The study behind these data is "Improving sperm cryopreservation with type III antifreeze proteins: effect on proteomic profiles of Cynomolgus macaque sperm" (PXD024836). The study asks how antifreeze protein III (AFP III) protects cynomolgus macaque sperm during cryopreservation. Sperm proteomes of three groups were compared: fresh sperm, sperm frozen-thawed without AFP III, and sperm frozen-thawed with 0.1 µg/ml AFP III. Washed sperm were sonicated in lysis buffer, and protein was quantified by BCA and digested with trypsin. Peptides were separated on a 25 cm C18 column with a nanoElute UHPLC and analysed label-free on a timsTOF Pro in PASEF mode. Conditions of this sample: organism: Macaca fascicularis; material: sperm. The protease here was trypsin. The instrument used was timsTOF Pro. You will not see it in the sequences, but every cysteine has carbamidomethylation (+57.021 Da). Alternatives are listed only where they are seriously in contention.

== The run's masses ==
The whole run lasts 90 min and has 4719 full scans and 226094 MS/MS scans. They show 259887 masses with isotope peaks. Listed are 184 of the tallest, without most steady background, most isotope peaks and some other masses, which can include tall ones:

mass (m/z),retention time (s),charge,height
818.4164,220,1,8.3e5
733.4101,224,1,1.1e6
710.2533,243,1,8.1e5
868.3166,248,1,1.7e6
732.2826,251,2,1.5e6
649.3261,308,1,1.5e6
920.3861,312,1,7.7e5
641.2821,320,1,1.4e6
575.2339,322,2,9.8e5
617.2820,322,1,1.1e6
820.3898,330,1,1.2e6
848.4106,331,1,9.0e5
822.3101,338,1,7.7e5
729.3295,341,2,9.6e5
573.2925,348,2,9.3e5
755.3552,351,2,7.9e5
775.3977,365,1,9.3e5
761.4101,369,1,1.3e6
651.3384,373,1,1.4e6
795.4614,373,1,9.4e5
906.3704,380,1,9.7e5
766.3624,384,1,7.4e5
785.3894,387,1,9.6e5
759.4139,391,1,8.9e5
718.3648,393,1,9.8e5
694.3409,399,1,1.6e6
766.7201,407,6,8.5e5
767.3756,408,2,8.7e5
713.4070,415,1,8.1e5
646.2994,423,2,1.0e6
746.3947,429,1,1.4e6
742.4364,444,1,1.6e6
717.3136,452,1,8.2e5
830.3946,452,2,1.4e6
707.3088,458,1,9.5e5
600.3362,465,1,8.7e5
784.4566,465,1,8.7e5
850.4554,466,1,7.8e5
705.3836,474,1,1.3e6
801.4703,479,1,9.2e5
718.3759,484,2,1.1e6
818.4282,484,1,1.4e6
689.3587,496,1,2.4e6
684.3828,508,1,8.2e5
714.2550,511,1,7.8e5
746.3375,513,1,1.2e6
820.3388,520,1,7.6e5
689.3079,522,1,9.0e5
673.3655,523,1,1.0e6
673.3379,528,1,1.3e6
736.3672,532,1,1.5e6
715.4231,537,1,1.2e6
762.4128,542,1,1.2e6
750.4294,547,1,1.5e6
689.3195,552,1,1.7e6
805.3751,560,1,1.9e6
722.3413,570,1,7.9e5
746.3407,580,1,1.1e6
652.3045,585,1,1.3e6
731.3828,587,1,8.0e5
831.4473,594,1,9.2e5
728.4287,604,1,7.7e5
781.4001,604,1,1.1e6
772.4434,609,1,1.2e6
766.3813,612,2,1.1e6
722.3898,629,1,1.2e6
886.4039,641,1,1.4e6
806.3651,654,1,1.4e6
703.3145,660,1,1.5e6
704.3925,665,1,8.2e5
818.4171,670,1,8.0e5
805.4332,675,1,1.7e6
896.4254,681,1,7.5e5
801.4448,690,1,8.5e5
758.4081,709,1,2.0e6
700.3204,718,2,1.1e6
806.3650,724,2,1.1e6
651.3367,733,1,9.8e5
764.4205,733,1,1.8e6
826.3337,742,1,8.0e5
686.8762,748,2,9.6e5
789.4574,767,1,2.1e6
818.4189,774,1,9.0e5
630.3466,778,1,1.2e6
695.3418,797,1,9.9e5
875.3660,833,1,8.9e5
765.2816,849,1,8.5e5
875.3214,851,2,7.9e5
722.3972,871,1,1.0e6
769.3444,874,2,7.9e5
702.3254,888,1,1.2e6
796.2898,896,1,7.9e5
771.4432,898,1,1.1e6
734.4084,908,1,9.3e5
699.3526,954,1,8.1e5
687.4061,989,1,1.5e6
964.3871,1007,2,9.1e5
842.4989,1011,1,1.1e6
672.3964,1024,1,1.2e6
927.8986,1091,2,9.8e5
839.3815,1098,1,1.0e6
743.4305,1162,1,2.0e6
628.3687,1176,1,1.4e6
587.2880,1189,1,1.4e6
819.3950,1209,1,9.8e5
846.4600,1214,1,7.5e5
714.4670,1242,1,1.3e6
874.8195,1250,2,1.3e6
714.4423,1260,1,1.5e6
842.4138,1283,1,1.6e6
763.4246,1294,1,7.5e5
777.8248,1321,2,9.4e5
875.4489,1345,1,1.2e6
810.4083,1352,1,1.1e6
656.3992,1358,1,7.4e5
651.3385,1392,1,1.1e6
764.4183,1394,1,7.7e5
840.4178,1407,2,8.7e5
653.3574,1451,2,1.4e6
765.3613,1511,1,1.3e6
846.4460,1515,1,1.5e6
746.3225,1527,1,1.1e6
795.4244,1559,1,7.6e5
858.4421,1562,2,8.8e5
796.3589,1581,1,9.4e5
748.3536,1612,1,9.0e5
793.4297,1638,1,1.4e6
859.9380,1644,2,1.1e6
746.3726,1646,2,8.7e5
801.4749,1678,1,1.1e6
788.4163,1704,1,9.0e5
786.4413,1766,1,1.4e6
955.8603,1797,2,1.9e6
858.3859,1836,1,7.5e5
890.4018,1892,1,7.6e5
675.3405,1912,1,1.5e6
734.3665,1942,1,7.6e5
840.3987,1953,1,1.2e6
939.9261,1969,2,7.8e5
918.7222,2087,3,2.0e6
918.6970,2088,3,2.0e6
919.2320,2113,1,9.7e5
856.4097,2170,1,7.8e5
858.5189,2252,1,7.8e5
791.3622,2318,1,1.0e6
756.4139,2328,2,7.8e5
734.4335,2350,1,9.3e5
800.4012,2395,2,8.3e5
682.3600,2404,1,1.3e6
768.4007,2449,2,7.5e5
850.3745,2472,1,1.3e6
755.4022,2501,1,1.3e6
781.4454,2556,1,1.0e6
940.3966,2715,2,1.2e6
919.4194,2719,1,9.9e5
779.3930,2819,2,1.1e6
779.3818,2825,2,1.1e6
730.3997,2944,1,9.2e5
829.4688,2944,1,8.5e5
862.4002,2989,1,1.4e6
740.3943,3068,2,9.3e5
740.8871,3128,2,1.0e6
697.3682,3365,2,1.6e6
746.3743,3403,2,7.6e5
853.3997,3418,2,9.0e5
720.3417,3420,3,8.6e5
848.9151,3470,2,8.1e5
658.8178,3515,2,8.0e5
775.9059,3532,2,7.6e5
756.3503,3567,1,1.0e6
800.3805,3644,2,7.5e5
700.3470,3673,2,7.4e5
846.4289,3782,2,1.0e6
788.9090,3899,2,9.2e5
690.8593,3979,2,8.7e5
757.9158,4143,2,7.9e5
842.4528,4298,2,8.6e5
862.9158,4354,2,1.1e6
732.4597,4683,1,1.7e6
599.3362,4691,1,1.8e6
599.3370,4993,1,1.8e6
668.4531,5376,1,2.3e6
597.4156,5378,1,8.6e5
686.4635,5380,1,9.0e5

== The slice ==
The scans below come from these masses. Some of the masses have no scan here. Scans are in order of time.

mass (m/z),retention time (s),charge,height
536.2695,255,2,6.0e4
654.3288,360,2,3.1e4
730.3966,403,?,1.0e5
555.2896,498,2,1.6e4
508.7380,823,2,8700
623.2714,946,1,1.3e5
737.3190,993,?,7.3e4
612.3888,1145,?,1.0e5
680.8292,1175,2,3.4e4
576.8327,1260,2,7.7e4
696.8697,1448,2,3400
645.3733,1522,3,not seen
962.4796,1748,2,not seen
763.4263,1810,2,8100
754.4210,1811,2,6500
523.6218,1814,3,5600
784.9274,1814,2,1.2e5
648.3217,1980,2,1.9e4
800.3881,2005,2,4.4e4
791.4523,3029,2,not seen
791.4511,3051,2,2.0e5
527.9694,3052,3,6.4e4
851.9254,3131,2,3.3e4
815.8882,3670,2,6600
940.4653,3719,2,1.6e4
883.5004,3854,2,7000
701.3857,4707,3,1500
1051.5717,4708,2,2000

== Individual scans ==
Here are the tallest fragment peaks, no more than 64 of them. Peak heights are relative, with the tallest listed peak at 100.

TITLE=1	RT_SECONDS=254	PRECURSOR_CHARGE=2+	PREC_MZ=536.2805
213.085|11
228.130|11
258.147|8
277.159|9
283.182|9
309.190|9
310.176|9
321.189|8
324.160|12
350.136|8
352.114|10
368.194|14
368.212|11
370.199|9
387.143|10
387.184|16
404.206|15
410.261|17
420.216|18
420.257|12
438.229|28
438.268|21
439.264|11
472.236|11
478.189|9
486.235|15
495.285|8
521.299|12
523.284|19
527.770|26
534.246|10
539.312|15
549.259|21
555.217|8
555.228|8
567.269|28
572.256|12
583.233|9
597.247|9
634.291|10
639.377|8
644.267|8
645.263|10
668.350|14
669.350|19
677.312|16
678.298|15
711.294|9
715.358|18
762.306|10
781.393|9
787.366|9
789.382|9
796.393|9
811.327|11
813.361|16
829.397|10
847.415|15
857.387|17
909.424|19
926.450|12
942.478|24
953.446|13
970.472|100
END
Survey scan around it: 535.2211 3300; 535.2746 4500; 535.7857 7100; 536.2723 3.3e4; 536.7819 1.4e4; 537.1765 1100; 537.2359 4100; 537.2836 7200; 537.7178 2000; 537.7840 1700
Best hit: KLN[Ammonia-loss]VTEQEK
Reliability: very weak, 25%
Ion assignments: y2-H2O 258.147, b3-H2O 321.189, internal EQE 387.143, y3-NH3 387.184, y3 404.206, b4-H2O 420.257, b4 438.268, y8(2+) 472.236, b5-H2O 521.299, precursor-NH3(2+) 527.770, b5 539.312, y5 634.291, b6 668.350, y6-H2O 715.358, y7-NH3 813.361, y8-NH3 926.450

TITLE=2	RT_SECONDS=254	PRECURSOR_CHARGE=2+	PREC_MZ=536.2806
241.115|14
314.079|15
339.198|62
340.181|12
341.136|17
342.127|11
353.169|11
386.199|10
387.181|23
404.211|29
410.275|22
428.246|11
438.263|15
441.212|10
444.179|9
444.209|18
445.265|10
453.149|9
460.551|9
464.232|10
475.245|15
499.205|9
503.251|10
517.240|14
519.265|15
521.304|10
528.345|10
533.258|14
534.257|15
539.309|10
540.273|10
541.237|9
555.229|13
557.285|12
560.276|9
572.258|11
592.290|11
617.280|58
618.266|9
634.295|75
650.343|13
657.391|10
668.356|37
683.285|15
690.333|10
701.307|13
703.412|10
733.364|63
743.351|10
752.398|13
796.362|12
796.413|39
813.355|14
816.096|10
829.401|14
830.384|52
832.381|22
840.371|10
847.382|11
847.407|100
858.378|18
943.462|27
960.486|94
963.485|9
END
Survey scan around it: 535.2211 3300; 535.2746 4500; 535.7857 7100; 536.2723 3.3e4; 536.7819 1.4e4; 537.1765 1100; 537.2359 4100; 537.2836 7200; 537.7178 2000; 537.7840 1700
Best hit: no peptide assigned

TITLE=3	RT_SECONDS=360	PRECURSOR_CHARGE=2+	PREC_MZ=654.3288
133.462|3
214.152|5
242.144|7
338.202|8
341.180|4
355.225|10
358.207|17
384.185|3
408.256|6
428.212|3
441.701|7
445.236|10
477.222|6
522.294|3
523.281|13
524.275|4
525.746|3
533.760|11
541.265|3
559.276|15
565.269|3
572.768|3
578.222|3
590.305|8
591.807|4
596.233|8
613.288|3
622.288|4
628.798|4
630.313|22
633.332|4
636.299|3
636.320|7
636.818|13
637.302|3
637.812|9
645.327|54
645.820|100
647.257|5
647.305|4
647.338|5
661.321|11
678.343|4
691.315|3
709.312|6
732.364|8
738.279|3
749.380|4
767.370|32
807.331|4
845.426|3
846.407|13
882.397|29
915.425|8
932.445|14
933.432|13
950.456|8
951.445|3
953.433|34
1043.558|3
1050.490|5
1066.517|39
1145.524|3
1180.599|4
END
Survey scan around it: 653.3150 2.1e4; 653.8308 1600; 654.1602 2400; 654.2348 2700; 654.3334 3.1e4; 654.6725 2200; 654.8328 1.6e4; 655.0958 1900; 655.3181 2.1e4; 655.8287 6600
Best hit: QLLADHANSPNK
Reliability: very strong, 99%
Ion assignments: a2 214.152, b2 242.144, b3-NH3 338.202, y3-NH3 341.180, b3 355.225, y3 358.207, y7(2+) 384.185, b4-H2O 408.256, y4-NH3 428.212, y8(2+) 441.701, y4 445.236, y9(2+) 477.222, b5-H2O 523.281, y10(2+) 533.760, y5-H2O 541.265, y5 559.276, b11-NH3(2+) 572.768, y11(2+) 590.305, y6-NH3 613.288, y6 630.313, precursor-H2O(2+) 645.327, precursor-NH3(2+) 645.820, b6-NH3 661.321, b6 678.343, b7-NH3 732.364, b7 749.380, y7 767.370, b8-H2O 845.426, b8-NH3 846.407, y8 882.397, b9-H2O 932.445, b9-NH3 933.432, b9 950.456, y9 953.433, y10 1066.517

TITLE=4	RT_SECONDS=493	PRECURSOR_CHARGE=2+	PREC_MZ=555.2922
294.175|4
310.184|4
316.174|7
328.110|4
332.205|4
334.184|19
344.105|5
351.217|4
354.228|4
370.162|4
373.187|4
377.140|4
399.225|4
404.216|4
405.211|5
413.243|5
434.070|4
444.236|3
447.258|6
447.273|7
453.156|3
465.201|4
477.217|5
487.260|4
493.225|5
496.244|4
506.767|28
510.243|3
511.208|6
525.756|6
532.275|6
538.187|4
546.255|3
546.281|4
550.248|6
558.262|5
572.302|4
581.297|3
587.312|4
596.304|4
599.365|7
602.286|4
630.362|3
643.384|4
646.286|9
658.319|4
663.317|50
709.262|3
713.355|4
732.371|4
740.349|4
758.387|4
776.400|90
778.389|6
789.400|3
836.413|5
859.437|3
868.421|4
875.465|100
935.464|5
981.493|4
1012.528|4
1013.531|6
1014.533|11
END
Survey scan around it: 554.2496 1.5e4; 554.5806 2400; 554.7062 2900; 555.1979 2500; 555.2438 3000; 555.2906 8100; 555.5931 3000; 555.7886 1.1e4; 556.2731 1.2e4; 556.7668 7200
Best hit: PHVLCVTQR
Reliability: very strong, 99%
Ion assignments: b3-H2O 316.174, b3 334.184, internal VLC 373.187, y3 404.216, b4 447.273, y8(2+) 506.767, internal HVLC 510.243, precursor-H2O(2+) 546.281, y5-NH3 646.286, y5 663.317, y6-H2O 758.387, y6 776.400, b7-H2O 789.400, y7 875.465, b8 935.464, y8 1012.528

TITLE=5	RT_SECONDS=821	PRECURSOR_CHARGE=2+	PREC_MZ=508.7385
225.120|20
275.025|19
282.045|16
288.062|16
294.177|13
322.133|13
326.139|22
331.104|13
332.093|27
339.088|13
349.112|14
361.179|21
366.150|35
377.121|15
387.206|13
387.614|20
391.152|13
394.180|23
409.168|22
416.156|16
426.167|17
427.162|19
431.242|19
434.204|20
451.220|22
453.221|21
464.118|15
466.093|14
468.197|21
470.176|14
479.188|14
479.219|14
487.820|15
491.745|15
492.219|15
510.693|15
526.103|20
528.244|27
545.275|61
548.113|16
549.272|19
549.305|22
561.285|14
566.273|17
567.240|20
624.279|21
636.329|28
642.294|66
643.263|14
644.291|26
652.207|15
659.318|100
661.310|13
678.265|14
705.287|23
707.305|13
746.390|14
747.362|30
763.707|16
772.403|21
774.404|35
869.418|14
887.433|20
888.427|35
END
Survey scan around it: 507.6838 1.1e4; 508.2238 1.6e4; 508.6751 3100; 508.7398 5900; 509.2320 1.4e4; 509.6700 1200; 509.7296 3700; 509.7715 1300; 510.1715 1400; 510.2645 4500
Best hit: EDLNNHFK
Reliability: very strong, 99%
Ion assignments: y2 294.177, internal NNH 366.150, y3 431.242, y4-NH3 528.244, y4 545.275, y5-NH3 642.294, y5 659.318, b6-H2O 705.287, y6 772.403, y7-H2O 869.418, y7 887.433

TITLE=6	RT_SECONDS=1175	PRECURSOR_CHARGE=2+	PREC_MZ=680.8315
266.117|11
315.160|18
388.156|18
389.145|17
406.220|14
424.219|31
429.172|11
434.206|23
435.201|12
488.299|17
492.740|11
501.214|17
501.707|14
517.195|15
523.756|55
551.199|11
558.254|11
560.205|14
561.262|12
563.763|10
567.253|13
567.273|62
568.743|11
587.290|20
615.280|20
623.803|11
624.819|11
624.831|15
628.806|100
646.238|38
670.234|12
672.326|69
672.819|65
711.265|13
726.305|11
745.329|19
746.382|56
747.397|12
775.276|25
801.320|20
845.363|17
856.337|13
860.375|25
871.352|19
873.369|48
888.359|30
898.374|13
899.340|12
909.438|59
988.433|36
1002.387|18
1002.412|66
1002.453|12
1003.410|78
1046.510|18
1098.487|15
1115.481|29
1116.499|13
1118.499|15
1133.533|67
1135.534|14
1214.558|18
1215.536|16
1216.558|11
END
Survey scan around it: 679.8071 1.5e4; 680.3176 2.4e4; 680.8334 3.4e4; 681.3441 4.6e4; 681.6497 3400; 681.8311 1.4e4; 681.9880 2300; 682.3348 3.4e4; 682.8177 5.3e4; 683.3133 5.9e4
Best hit: NISHYEEQ[Deamidated]LVK
Reliability: very strong, 99%
Ion assignments: b3 315.160, internal SHY 388.156, b4-H2O 434.206, b4-NH3 435.201, y4 488.299, internal EEQ[Deamidated]L 501.214, b8(2+) 501.707, internal SHYE 517.195, y8(2+) 523.756, b9(2+) 558.254, y9(2+) 567.273, a5 587.290, b5 615.280, y10(2+) 623.803, precursor-NH3(2+) 672.326, b6-H2O 726.305, y6 746.382, b7-NH3 856.337, b7 873.369, y7 909.438, b8 1002.412, b8 13C 1003.410, y8 1046.510, b9-NH3 1098.487, b9 1115.481, y9-NH3 1116.499, y9 1133.533, b10 1214.558

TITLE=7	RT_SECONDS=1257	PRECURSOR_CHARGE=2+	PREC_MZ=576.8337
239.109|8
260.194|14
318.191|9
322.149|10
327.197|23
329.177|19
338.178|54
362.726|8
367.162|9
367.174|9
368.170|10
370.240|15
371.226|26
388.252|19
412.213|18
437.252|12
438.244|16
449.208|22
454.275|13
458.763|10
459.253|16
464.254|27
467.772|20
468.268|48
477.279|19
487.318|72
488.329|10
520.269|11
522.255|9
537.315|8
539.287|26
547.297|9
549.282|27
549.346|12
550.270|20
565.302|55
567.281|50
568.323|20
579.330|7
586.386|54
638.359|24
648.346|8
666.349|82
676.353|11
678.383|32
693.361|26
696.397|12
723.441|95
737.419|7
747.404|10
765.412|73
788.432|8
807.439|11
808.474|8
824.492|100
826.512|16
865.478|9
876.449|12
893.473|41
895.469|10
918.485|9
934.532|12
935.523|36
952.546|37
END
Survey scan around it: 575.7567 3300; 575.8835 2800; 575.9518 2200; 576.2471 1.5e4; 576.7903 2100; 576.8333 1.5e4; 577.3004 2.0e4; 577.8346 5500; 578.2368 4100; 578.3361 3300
Best hit: SLQTHVVQLK
Reliability: very strong, 99%
Ion assignments: internal TH 239.109, y2 260.194, internal VVQ 327.197, b3 329.177, internal THV 338.178, y3-H2O 370.240, y3-NH3 371.226, y3 388.252, b4-H2O 412.213, internal HVVQ 464.254, y8-H2O(2+) 467.772, y8-NH3(2+) 468.268, y4 487.318, a5 539.287, b5 567.281, precursor-NH3(2+) 568.323, y5 586.386, a6 638.359, b6 666.349, y6 723.441, a7 737.419, b7-H2O 747.404, b7 765.412, y7 824.492, a8 865.478, b8-NH3 876.449, b8 893.473, y8-H2O 934.532, y8-NH3 935.523, y8 952.546

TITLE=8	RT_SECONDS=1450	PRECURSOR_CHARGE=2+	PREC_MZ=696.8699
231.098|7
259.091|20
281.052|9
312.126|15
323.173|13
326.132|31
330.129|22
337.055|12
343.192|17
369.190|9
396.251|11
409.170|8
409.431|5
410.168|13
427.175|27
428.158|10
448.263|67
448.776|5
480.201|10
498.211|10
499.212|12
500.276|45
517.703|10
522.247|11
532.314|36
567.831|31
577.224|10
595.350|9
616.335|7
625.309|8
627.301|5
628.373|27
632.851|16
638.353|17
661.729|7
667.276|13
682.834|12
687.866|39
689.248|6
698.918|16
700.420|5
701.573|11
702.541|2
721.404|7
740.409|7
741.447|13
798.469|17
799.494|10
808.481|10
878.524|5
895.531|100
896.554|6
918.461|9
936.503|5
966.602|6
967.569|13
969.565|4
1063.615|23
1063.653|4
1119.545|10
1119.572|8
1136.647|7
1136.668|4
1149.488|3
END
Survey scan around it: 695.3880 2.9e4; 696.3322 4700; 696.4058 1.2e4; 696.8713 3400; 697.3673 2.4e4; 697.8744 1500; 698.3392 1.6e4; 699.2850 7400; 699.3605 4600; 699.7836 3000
Best hit: EEAPAPGIKPEVR
Reliability: very strong, 99%
Ion assignments: a2 231.098, b2 259.091, b3 330.129, b4-H2O 409.170, b4 427.175, y8(2+) 448.263, b5-H2O 480.201, b5 498.211, y4 500.276, y10(2+) 532.314, y11(2+) 567.831, y5 628.373, precursor-H2O(2+) 687.866, y6 741.447, y7 798.469, y8-NH3 878.524, y8 895.531, y10 1063.615, b11 1119.572

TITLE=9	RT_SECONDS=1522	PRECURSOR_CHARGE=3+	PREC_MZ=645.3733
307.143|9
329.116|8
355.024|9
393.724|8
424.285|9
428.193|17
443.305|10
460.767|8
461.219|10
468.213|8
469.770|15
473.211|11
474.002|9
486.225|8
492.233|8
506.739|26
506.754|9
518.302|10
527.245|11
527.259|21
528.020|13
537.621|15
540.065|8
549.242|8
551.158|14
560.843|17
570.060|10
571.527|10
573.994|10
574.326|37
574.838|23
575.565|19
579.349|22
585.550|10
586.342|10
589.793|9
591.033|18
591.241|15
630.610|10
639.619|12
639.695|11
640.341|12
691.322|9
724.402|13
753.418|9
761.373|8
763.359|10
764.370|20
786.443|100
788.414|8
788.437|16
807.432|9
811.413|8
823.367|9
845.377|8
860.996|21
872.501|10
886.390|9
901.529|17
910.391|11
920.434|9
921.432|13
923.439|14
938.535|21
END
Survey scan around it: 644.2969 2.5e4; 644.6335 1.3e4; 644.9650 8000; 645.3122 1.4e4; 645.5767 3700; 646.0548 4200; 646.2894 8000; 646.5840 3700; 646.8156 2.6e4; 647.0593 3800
Best hit: TLKVHSSGKPIPACVVLK
Reliability: strong, 90%
Ion assignments: y7(2+) 393.724, b4-H2O 424.285, internal PACV 428.193, b9-H2O(2+) 460.767, b9(2+) 469.770, b10(2+) 518.302, internal PACVV 527.259, y16(3+) 573.994, b11(2+) 574.838, b5 579.349, precursor-NH3(3+) 639.695, internal PACVVL 640.341, b7 753.418, y7 786.443, b15(2+) 788.437, b9 938.535

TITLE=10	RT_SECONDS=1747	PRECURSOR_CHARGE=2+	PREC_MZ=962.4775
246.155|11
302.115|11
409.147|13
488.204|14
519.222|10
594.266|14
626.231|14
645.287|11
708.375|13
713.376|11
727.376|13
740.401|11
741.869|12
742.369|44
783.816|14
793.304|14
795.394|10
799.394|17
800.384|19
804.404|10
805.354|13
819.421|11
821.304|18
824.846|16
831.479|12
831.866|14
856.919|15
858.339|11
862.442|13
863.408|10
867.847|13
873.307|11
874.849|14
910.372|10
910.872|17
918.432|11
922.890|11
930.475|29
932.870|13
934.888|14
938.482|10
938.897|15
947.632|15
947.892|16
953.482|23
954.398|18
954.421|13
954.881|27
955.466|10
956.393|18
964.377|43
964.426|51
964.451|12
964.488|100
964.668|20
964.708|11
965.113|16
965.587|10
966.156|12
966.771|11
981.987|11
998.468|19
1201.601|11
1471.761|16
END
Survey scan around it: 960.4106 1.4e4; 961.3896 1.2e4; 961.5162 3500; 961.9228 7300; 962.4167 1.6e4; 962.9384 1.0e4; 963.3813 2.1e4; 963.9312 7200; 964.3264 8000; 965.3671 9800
Best hit: VNIN[Deamidated]GGAVSLGHPIGM[Oxidation]SGAR
Reliability: weak, 55%
Ion assignments: y2 246.155, y6 594.266, b8-H2O 708.375, y15(2+) 713.376, y8-CH4SO 740.401, y16(2+) 741.869, b9-H2O 795.394, y17(2+) 799.394, y8 804.404, precursor-H2O(2+) 953.482, y10 998.468

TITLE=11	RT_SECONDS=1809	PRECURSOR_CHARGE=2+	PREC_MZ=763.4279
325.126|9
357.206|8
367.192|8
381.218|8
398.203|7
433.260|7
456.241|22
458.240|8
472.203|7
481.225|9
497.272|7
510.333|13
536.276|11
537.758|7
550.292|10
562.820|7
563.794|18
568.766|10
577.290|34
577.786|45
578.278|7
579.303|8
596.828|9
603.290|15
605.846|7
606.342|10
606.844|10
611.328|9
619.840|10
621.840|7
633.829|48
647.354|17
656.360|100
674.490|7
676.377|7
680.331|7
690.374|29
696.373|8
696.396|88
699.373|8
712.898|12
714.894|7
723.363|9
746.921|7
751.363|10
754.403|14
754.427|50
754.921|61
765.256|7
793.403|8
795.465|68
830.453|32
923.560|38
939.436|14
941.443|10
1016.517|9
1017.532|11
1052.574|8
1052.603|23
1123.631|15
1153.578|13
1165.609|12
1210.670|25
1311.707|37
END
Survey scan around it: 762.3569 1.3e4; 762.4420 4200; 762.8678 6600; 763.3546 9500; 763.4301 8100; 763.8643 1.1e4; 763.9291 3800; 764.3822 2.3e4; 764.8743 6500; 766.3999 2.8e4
Best hit: TLTSAEKVGEHILK
Reliability: very strong, 99%
Ion assignments: b5-H2O 456.241, y4 510.333, b11-NH3(2+) 568.766, b11(2+) 577.290, b11(2+) 13C 577.786, y11-H2O(2+) 596.828, b6 603.290, y11(2+) 605.846, y11(2+) 13C 606.342, y11(2+) 13C2 606.844, b12(2+) 633.829, y12-H2O(2+) 647.354, y12(2+) 656.360, b13(2+) 690.374, y6 696.396, y13(2+) 712.898, precursor-H2O(2+) 754.427, precursor-NH3(2+) 754.921, y7 795.465, b8 830.453, y8 923.560, b10 1016.517, y9 1052.603, y10 1123.631, b11 1153.578, y11 1210.670, y12 1311.707

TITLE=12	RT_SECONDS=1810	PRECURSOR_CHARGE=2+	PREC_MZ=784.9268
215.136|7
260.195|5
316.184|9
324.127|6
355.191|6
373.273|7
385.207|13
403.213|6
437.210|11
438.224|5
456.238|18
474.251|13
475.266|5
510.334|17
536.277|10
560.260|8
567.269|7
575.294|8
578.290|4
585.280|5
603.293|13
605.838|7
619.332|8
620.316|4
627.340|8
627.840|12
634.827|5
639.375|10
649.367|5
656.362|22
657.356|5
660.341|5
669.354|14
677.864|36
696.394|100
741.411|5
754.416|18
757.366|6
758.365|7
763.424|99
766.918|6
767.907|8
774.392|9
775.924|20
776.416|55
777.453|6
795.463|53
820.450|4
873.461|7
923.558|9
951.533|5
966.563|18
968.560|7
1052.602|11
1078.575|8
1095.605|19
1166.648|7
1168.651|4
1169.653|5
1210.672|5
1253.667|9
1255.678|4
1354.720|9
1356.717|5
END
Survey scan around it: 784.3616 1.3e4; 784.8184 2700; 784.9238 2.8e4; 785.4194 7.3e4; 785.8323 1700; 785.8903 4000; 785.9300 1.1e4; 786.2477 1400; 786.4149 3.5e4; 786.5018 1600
Relative to scan 11, the neutral mass is about 43.00 Da heavier. Shared peaks include that scan's b6, y4, y6 and y7. Shifted by that mass: that scan's b8 to 873.461, y8 to 966.563, y9 to 1095.605, y10 to 1166.648, y11 to 1253.667.
Best hit: TLTSAEK[Carbamyl]VGEHILK
Reliability: strong, 90%
Ion assignments: b2 215.136, y2 260.195, b3 316.184, internal GEH 324.127, y3 373.273, b4-H2O 385.207, b4 403.213, internal GEHI 437.210, b5-H2O 456.238, b5 474.251, y8-NH3(2+) 475.266, y4 510.334, a6 575.294, b6-H2O 585.280, b6 603.293, y11(2+) 627.340, y11(2+) 13C 627.840, y5 639.375, y12-NH3(2+) 669.354, y12(2+) 677.864, y6 696.394, b7-NH3 757.366, b7 774.392, precursor-H2O(2+) 775.924, precursor-NH3(2+) 776.416, y7-H2O 777.453, y7 795.463, b8 873.461, y8 966.563, y9-NH3 1078.575, y9 1095.605, y10 1166.648, y11 1253.667, y12 1354.720

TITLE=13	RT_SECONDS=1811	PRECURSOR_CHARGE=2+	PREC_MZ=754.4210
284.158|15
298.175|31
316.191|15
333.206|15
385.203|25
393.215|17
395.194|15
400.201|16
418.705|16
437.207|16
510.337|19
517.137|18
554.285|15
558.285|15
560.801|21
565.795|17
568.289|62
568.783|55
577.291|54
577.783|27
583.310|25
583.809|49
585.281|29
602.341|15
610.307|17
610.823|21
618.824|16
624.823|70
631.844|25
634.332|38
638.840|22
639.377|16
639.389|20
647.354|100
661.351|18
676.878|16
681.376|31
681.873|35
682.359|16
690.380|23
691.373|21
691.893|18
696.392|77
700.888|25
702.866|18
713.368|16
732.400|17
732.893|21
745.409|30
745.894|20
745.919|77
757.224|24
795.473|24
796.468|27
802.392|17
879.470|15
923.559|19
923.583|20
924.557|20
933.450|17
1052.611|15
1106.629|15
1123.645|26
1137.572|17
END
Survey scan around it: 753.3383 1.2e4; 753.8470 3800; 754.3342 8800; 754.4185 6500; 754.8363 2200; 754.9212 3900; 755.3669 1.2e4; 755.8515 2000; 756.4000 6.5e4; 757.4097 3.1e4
Relative to scan 11, this peptide measures about 18.01 Da lighter. Shared peaks include that scan's y4, y6, y7, y8, y9 and y10. Shifted by that mass, divided by the ion's charge: scan 11's b6 to 585.281, b11(2+) to 568.289, b12(2+) to 624.823, b13(2+) to 681.376, y12(2+) to 647.354.
Best hit: TLTS[Dehydrated]AEKVGEHILK
Reliability: weak, 55%
Could also be: TLT[Dehydrated]SAEKVGEHILK [very weak, 35%]
The doubt is over which residue is modified.
Ion assignments (top candidate): internal LTS[Dehydrated] 284.158, b3-H2O 298.175, b3 316.191, b4 385.203, y4 510.337, b11(2+) 568.289, b6 585.281, b12(2+) 624.823, y12-NH3(2+) 638.840, y5 639.377, y12(2+) 647.354, b13(2+) 681.376, b13(2+) 13C 681.873, y6 696.392, b7 713.368, precursor-H2O(2+) 745.409, precursor-NH3(2+) 745.919, y7 795.473, y8 923.559, y8 13C 924.557, y9 1052.611, y10-NH3 1106.629, y10 1123.645

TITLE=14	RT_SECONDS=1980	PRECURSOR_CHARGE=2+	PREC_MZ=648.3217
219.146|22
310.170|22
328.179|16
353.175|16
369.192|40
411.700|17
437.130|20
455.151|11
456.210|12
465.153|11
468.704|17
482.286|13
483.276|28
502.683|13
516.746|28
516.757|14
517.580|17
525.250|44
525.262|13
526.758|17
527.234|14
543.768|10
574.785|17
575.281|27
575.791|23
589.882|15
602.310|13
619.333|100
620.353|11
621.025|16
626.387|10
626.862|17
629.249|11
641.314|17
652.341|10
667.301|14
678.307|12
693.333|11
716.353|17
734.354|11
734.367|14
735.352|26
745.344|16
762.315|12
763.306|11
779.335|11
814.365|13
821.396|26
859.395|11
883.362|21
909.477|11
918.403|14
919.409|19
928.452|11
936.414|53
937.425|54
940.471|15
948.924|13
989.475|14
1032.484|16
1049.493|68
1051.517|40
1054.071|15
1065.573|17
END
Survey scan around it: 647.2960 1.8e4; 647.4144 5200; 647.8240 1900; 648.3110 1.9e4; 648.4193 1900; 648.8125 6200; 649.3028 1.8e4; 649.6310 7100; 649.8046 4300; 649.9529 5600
Best hit: FVIDSDHLGHR
Reliability: very strong, 99%
Ion assignments: a2 219.146, y5(2+) 310.170, internal VID 328.179, y3 369.192, y8(2+) 468.704, y4 482.286, y9-NH3(2+) 516.746, y9(2+) 525.262, y10(2+) 574.785, y5-NH3 602.310, y5 619.333, y6-H2O 716.353, y6 734.367, b7 814.365, y7 821.396, y8-H2O 918.403, y8-NH3 919.409, y8 936.414, y8 13C 937.425, y9-NH3 1032.484, y9 1049.493

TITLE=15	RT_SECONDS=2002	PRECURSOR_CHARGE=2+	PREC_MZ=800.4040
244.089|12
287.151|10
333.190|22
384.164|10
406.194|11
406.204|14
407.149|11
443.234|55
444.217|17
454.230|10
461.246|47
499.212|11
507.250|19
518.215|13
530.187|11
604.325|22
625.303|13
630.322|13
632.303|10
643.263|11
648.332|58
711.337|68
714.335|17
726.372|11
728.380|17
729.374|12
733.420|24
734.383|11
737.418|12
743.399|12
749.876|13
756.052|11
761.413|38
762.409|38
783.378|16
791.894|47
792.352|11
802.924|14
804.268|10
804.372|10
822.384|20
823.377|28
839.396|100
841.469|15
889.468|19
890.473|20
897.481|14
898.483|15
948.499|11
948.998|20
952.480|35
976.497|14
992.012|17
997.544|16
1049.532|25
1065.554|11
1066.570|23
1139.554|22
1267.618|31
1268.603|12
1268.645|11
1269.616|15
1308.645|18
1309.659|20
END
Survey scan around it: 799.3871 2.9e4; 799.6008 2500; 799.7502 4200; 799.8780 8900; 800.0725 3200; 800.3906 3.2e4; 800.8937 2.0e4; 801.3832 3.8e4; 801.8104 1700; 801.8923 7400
Best hit: KYNELLQSYQWK
Reliability: very strong, 99%
Ion assignments: internal NE 244.089, y2 333.190, b3 406.204, internal YNE 407.149, y3-H2O 443.234, y3-NH3 444.217, y3 461.246, b4-NH3 518.215, b10-H2O(2+) 625.303, b5-H2O 630.322, b5 648.332, y5 711.337, a6 733.420, b6-H2O 743.399, b6 761.413, precursor-NH3(2+) 791.894, y6 839.396, b7 889.468, b7 13C 890.473, a8 948.499, y7 952.480, b8 976.497, y8 1065.554, b9 1139.554, b10 1267.618, y10 1308.645, y10 13C 1309.659

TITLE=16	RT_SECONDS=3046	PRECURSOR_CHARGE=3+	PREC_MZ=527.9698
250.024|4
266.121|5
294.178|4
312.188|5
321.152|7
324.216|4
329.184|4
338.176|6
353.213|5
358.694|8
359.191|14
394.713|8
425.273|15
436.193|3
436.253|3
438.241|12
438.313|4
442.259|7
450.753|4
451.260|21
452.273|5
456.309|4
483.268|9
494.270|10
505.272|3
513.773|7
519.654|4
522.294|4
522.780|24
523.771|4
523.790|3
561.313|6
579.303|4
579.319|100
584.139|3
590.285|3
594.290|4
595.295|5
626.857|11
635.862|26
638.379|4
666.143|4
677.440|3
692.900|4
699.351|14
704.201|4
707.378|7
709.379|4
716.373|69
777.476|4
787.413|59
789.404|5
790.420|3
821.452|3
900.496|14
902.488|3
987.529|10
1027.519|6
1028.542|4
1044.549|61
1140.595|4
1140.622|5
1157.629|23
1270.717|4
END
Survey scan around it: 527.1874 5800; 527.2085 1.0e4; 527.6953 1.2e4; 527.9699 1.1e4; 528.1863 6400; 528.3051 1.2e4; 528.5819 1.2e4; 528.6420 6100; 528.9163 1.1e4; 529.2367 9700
Best hit: TPILLGSLAHQIYR
Reliability: very strong, 99%
Ion assignments: internal HQ 266.121, b3-H2O 294.178, b3 312.188, y2-NH3 321.152, y2 338.176, y5(2+) 358.694, b4 425.273, y7(2+) 450.753, y3 451.260, y8(2+) 494.270, y9-H2O(2+) 513.773, precursor-NH3(3+) 522.294, y9(2+) 522.780, y4-H2O 561.313, y4 579.319, y11-H2O(2+) 626.857, y11(2+) 635.862, y5-NH3 699.351, y5 716.373, b8-H2O 777.476, y6 787.413, y7 900.496, y8 987.529, y9-NH3 1027.519, y9 1044.549, y10-NH3 1140.595, y10 1157.629, y11 1270.717

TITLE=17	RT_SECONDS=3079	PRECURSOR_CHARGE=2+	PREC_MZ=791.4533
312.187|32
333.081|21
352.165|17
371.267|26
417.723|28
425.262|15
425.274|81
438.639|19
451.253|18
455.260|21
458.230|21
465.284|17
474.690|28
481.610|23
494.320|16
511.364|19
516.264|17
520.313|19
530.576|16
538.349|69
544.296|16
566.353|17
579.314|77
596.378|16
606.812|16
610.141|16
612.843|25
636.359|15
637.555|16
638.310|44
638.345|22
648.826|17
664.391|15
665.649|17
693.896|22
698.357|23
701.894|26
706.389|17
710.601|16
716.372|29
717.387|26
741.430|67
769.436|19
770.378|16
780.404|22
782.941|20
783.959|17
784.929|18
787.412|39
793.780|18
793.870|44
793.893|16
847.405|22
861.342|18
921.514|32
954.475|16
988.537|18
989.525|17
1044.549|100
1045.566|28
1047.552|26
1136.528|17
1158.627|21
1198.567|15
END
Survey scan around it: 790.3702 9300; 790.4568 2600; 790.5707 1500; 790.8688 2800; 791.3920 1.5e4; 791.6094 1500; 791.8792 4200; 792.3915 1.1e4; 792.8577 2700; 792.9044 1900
Same neutral mass as scan 16, in a different charge state. Recurring here: scan 16's b3, b4, y3, y4, y5, y6 and y9.
Best hit: TPILLGSLAHQIYR
Reliability: strong, 90%
Ion assignments: b3 312.187, b4 425.274, y3 451.253, b5 538.349, y4 579.314, b7-H2O 664.391, y5 716.372, y6-NH3 770.378, precursor-NH3(2+) 782.941, y6 787.412, y9 1044.549

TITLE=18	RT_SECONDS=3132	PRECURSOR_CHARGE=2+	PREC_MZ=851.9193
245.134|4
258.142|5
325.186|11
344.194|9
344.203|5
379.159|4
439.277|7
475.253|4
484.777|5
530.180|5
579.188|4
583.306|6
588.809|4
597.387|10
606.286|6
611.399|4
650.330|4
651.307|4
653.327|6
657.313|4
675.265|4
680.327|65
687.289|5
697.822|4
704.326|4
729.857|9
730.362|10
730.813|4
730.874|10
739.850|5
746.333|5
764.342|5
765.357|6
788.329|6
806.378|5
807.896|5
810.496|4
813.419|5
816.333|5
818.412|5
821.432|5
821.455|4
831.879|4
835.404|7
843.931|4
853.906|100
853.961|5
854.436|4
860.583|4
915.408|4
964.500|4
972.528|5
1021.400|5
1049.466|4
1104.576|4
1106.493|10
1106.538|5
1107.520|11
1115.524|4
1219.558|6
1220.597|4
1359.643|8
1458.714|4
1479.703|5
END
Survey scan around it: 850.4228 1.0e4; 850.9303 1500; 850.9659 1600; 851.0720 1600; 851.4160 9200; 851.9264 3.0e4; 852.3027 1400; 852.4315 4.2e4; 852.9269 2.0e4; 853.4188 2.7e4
Best hit: LMVPEDISELETAQK
Reliability: weak, 60%
Ion assignments: b2 245.134, y2-NH3 258.142, b3 344.203, y12(2+) 680.327, y13(2+) 729.857, y13(2+) 13C 730.362, y7 818.412, y10-H2O 1115.524, y12 1359.643, y13 1458.714

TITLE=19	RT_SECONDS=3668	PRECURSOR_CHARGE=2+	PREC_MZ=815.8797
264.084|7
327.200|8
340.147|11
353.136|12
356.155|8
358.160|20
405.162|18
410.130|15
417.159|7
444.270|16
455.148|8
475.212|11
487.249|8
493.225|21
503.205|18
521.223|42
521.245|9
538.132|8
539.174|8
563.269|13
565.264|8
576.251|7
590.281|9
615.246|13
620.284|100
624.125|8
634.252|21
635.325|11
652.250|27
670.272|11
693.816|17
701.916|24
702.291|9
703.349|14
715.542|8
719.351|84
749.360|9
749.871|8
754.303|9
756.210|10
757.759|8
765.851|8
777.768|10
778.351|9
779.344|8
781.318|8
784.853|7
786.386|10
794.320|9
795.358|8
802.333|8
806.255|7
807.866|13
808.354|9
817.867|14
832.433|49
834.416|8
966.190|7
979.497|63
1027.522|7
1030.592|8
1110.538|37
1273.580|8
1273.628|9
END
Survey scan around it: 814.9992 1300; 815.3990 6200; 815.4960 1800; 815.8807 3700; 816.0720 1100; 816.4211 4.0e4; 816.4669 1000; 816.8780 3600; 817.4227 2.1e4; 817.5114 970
Best hit: EIDYMFLVGTEEGK
Reliability: very strong, 99%
Ion assignments: b3-H2O 340.147, b3 358.160, internal GTEE 417.159, a4 493.225, b4-H2O 503.205, b4 521.223, y5 563.269, y6 620.284, b5-H2O 634.252, b5 652.250, y7 719.351, b6-H2O 781.318, y8 832.433, y9 979.497, y10 1110.538, y11 1273.628

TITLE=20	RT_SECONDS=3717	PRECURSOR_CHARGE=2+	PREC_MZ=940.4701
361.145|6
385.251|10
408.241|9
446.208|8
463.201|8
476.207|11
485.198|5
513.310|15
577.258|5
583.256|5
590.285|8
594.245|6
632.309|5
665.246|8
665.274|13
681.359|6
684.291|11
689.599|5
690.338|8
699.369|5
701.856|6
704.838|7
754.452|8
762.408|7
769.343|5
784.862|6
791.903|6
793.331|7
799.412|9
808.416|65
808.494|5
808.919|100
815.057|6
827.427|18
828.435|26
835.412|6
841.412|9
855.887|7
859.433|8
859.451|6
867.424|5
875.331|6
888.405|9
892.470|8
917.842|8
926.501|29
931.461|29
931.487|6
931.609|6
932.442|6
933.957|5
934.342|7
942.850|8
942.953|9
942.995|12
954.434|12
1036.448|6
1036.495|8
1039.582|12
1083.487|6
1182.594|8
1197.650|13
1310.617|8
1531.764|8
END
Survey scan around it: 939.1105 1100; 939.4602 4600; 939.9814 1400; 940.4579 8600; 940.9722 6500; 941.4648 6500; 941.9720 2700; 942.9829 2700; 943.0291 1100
Best hit: YTPTGYGTLVQEGGAPIR
Reliability: very strong, 99%
Ion assignments: y3 385.251, internal PTGYG 476.207, y5 513.310, internal PTGYGT 577.258, b6-H2O 665.274, y7-H2O 681.359, y7 699.369, y16-H2O(2+) 799.412, y16(2+) 808.416, y16(2+) 13C 808.919, y8 827.427, y9 926.501, precursor-H2O(2+) 931.487, b9 954.434, y10 1039.582, y12 1197.650, b12 1310.617

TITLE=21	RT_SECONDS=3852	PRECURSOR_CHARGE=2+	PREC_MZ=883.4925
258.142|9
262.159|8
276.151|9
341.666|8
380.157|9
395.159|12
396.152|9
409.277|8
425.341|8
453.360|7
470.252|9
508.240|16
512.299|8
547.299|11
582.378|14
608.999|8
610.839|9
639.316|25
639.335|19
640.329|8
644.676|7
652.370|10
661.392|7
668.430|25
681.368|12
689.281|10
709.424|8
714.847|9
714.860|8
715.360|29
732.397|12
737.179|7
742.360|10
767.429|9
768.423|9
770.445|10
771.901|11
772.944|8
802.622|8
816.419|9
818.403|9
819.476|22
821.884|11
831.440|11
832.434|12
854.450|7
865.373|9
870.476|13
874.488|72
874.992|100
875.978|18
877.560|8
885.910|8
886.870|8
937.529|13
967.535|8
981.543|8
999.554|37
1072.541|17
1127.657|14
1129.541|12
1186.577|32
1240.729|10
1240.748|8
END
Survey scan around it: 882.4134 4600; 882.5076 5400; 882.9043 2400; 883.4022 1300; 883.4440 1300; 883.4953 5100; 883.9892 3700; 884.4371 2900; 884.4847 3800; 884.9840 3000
Best hit: EPDAILKPELLSAIEK
Reliability: strong, 85%
Ion assignments: y2-H2O 258.142, y2 276.151, b4-H2O 395.159, b5-H2O 508.240, y5 547.299, b6 639.335, b7 767.429, y14(2+) 770.445, precursor-H2O(2+) 874.488, precursor-NH3(2+) 874.992, y9-H2O 981.543, y9 999.554, y10 1127.657, y11 1240.748

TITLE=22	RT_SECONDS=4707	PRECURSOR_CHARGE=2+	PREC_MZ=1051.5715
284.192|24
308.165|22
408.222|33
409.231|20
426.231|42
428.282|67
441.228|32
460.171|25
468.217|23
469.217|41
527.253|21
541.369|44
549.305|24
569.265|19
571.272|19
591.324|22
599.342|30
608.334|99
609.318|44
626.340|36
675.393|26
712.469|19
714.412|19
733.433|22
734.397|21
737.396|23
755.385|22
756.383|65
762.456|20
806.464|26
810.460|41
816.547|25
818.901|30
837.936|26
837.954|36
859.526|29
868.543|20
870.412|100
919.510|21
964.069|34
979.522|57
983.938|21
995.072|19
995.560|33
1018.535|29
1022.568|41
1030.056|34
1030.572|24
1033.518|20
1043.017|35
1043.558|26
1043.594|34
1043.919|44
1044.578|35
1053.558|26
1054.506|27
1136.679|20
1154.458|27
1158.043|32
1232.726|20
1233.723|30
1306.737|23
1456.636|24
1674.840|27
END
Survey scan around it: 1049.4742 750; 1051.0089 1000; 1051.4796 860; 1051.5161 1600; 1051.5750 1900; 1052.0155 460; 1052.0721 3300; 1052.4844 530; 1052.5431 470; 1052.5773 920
Best hit: NPLTTVEDPYLFK[Carbamyl]LPALK
Reliability: weak, 40%
Ion assignments: b3-NH3 308.165, b4-H2O 408.222, b4 426.231, y4 428.282, y5 541.369, b6-H2O 608.334, b6-NH3 609.318, b6 626.340, y6 712.469, b7-H2O 737.396, b7 755.385, b14(2+) 837.936, y7 859.526, b8 870.412, y10 1232.726, b14 1674.840

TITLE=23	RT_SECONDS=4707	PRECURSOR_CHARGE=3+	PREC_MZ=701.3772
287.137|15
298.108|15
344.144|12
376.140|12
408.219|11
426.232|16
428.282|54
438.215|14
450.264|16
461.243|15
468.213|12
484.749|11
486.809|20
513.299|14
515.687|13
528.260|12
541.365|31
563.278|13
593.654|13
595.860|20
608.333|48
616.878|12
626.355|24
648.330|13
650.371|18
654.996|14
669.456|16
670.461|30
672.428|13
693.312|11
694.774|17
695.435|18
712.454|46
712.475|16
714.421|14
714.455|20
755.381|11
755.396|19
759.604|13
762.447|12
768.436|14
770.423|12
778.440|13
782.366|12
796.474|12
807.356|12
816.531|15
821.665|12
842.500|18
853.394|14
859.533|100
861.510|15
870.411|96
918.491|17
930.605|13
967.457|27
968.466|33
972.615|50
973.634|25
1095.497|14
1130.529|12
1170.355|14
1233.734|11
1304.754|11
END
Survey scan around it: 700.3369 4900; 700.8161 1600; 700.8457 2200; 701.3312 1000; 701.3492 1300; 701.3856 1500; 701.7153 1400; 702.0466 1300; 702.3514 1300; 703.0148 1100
Best hit: NPLTTVEDPYLFK[Carbamyl]LPALK
Reliability: strong, 90%
Ion assignments: internal VED 344.144, b4-H2O 408.219, b4 426.232, y4 428.282, y8(2+) 486.809, y5 541.365, b6-H2O 608.333, y10(2+) 616.878, b6 626.355, y6-NH3 695.435, y6 712.475, b7 755.396, y7-NH3 842.500, b8-NH3 853.394, y7 859.533, b8 870.411, b9 967.457, y8 972.615, b10 1130.529

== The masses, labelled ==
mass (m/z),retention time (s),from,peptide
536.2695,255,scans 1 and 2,KLN[Ammonia-loss]VTEQEK (only a guess)
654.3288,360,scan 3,QLLADHANSPNK
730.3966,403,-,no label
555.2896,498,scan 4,PHVLCVTQR
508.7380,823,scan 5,EDLNNHFK
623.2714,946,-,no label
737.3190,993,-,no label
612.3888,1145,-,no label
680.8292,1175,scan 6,NISHYEEQ[Deamidated]LVK
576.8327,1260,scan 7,SLQTHVVQLK
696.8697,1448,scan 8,EEAPAPGIKPEVR
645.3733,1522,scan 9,TLKVHSSGKPIPACVVLK
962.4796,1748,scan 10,VNIN[Deamidated]GGAVSLGHPIGM[Oxidation]SGAR (uncertain)
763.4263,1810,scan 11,TLTSAEKVGEHILK
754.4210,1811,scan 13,TLTS[Dehydrated]AEKVGEHILK (site uncertain)
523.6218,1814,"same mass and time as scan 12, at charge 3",TLTSAEK[Carbamyl]VGEHILK
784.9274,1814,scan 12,TLTSAEK[Carbamyl]VGEHILK
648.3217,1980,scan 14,FVIDSDHLGHR
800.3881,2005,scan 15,KYNELLQSYQWK
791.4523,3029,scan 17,TPILLGSLAHQIYR
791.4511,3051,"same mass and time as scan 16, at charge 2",TPILLGSLAHQIYR
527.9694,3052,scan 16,TPILLGSLAHQIYR
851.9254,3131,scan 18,LMVPEDISELETAQK (uncertain)
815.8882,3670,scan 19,EIDYMFLVGTEEGK
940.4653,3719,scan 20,YTPTGYGTLVQEGGAPIR
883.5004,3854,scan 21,EPDAILKPELLSAIEK
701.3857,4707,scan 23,NPLTTVEDPYLFK[Carbamyl]LPALK
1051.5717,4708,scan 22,NPLTTVEDPYLFK[Carbamyl]LPALK (only a guess)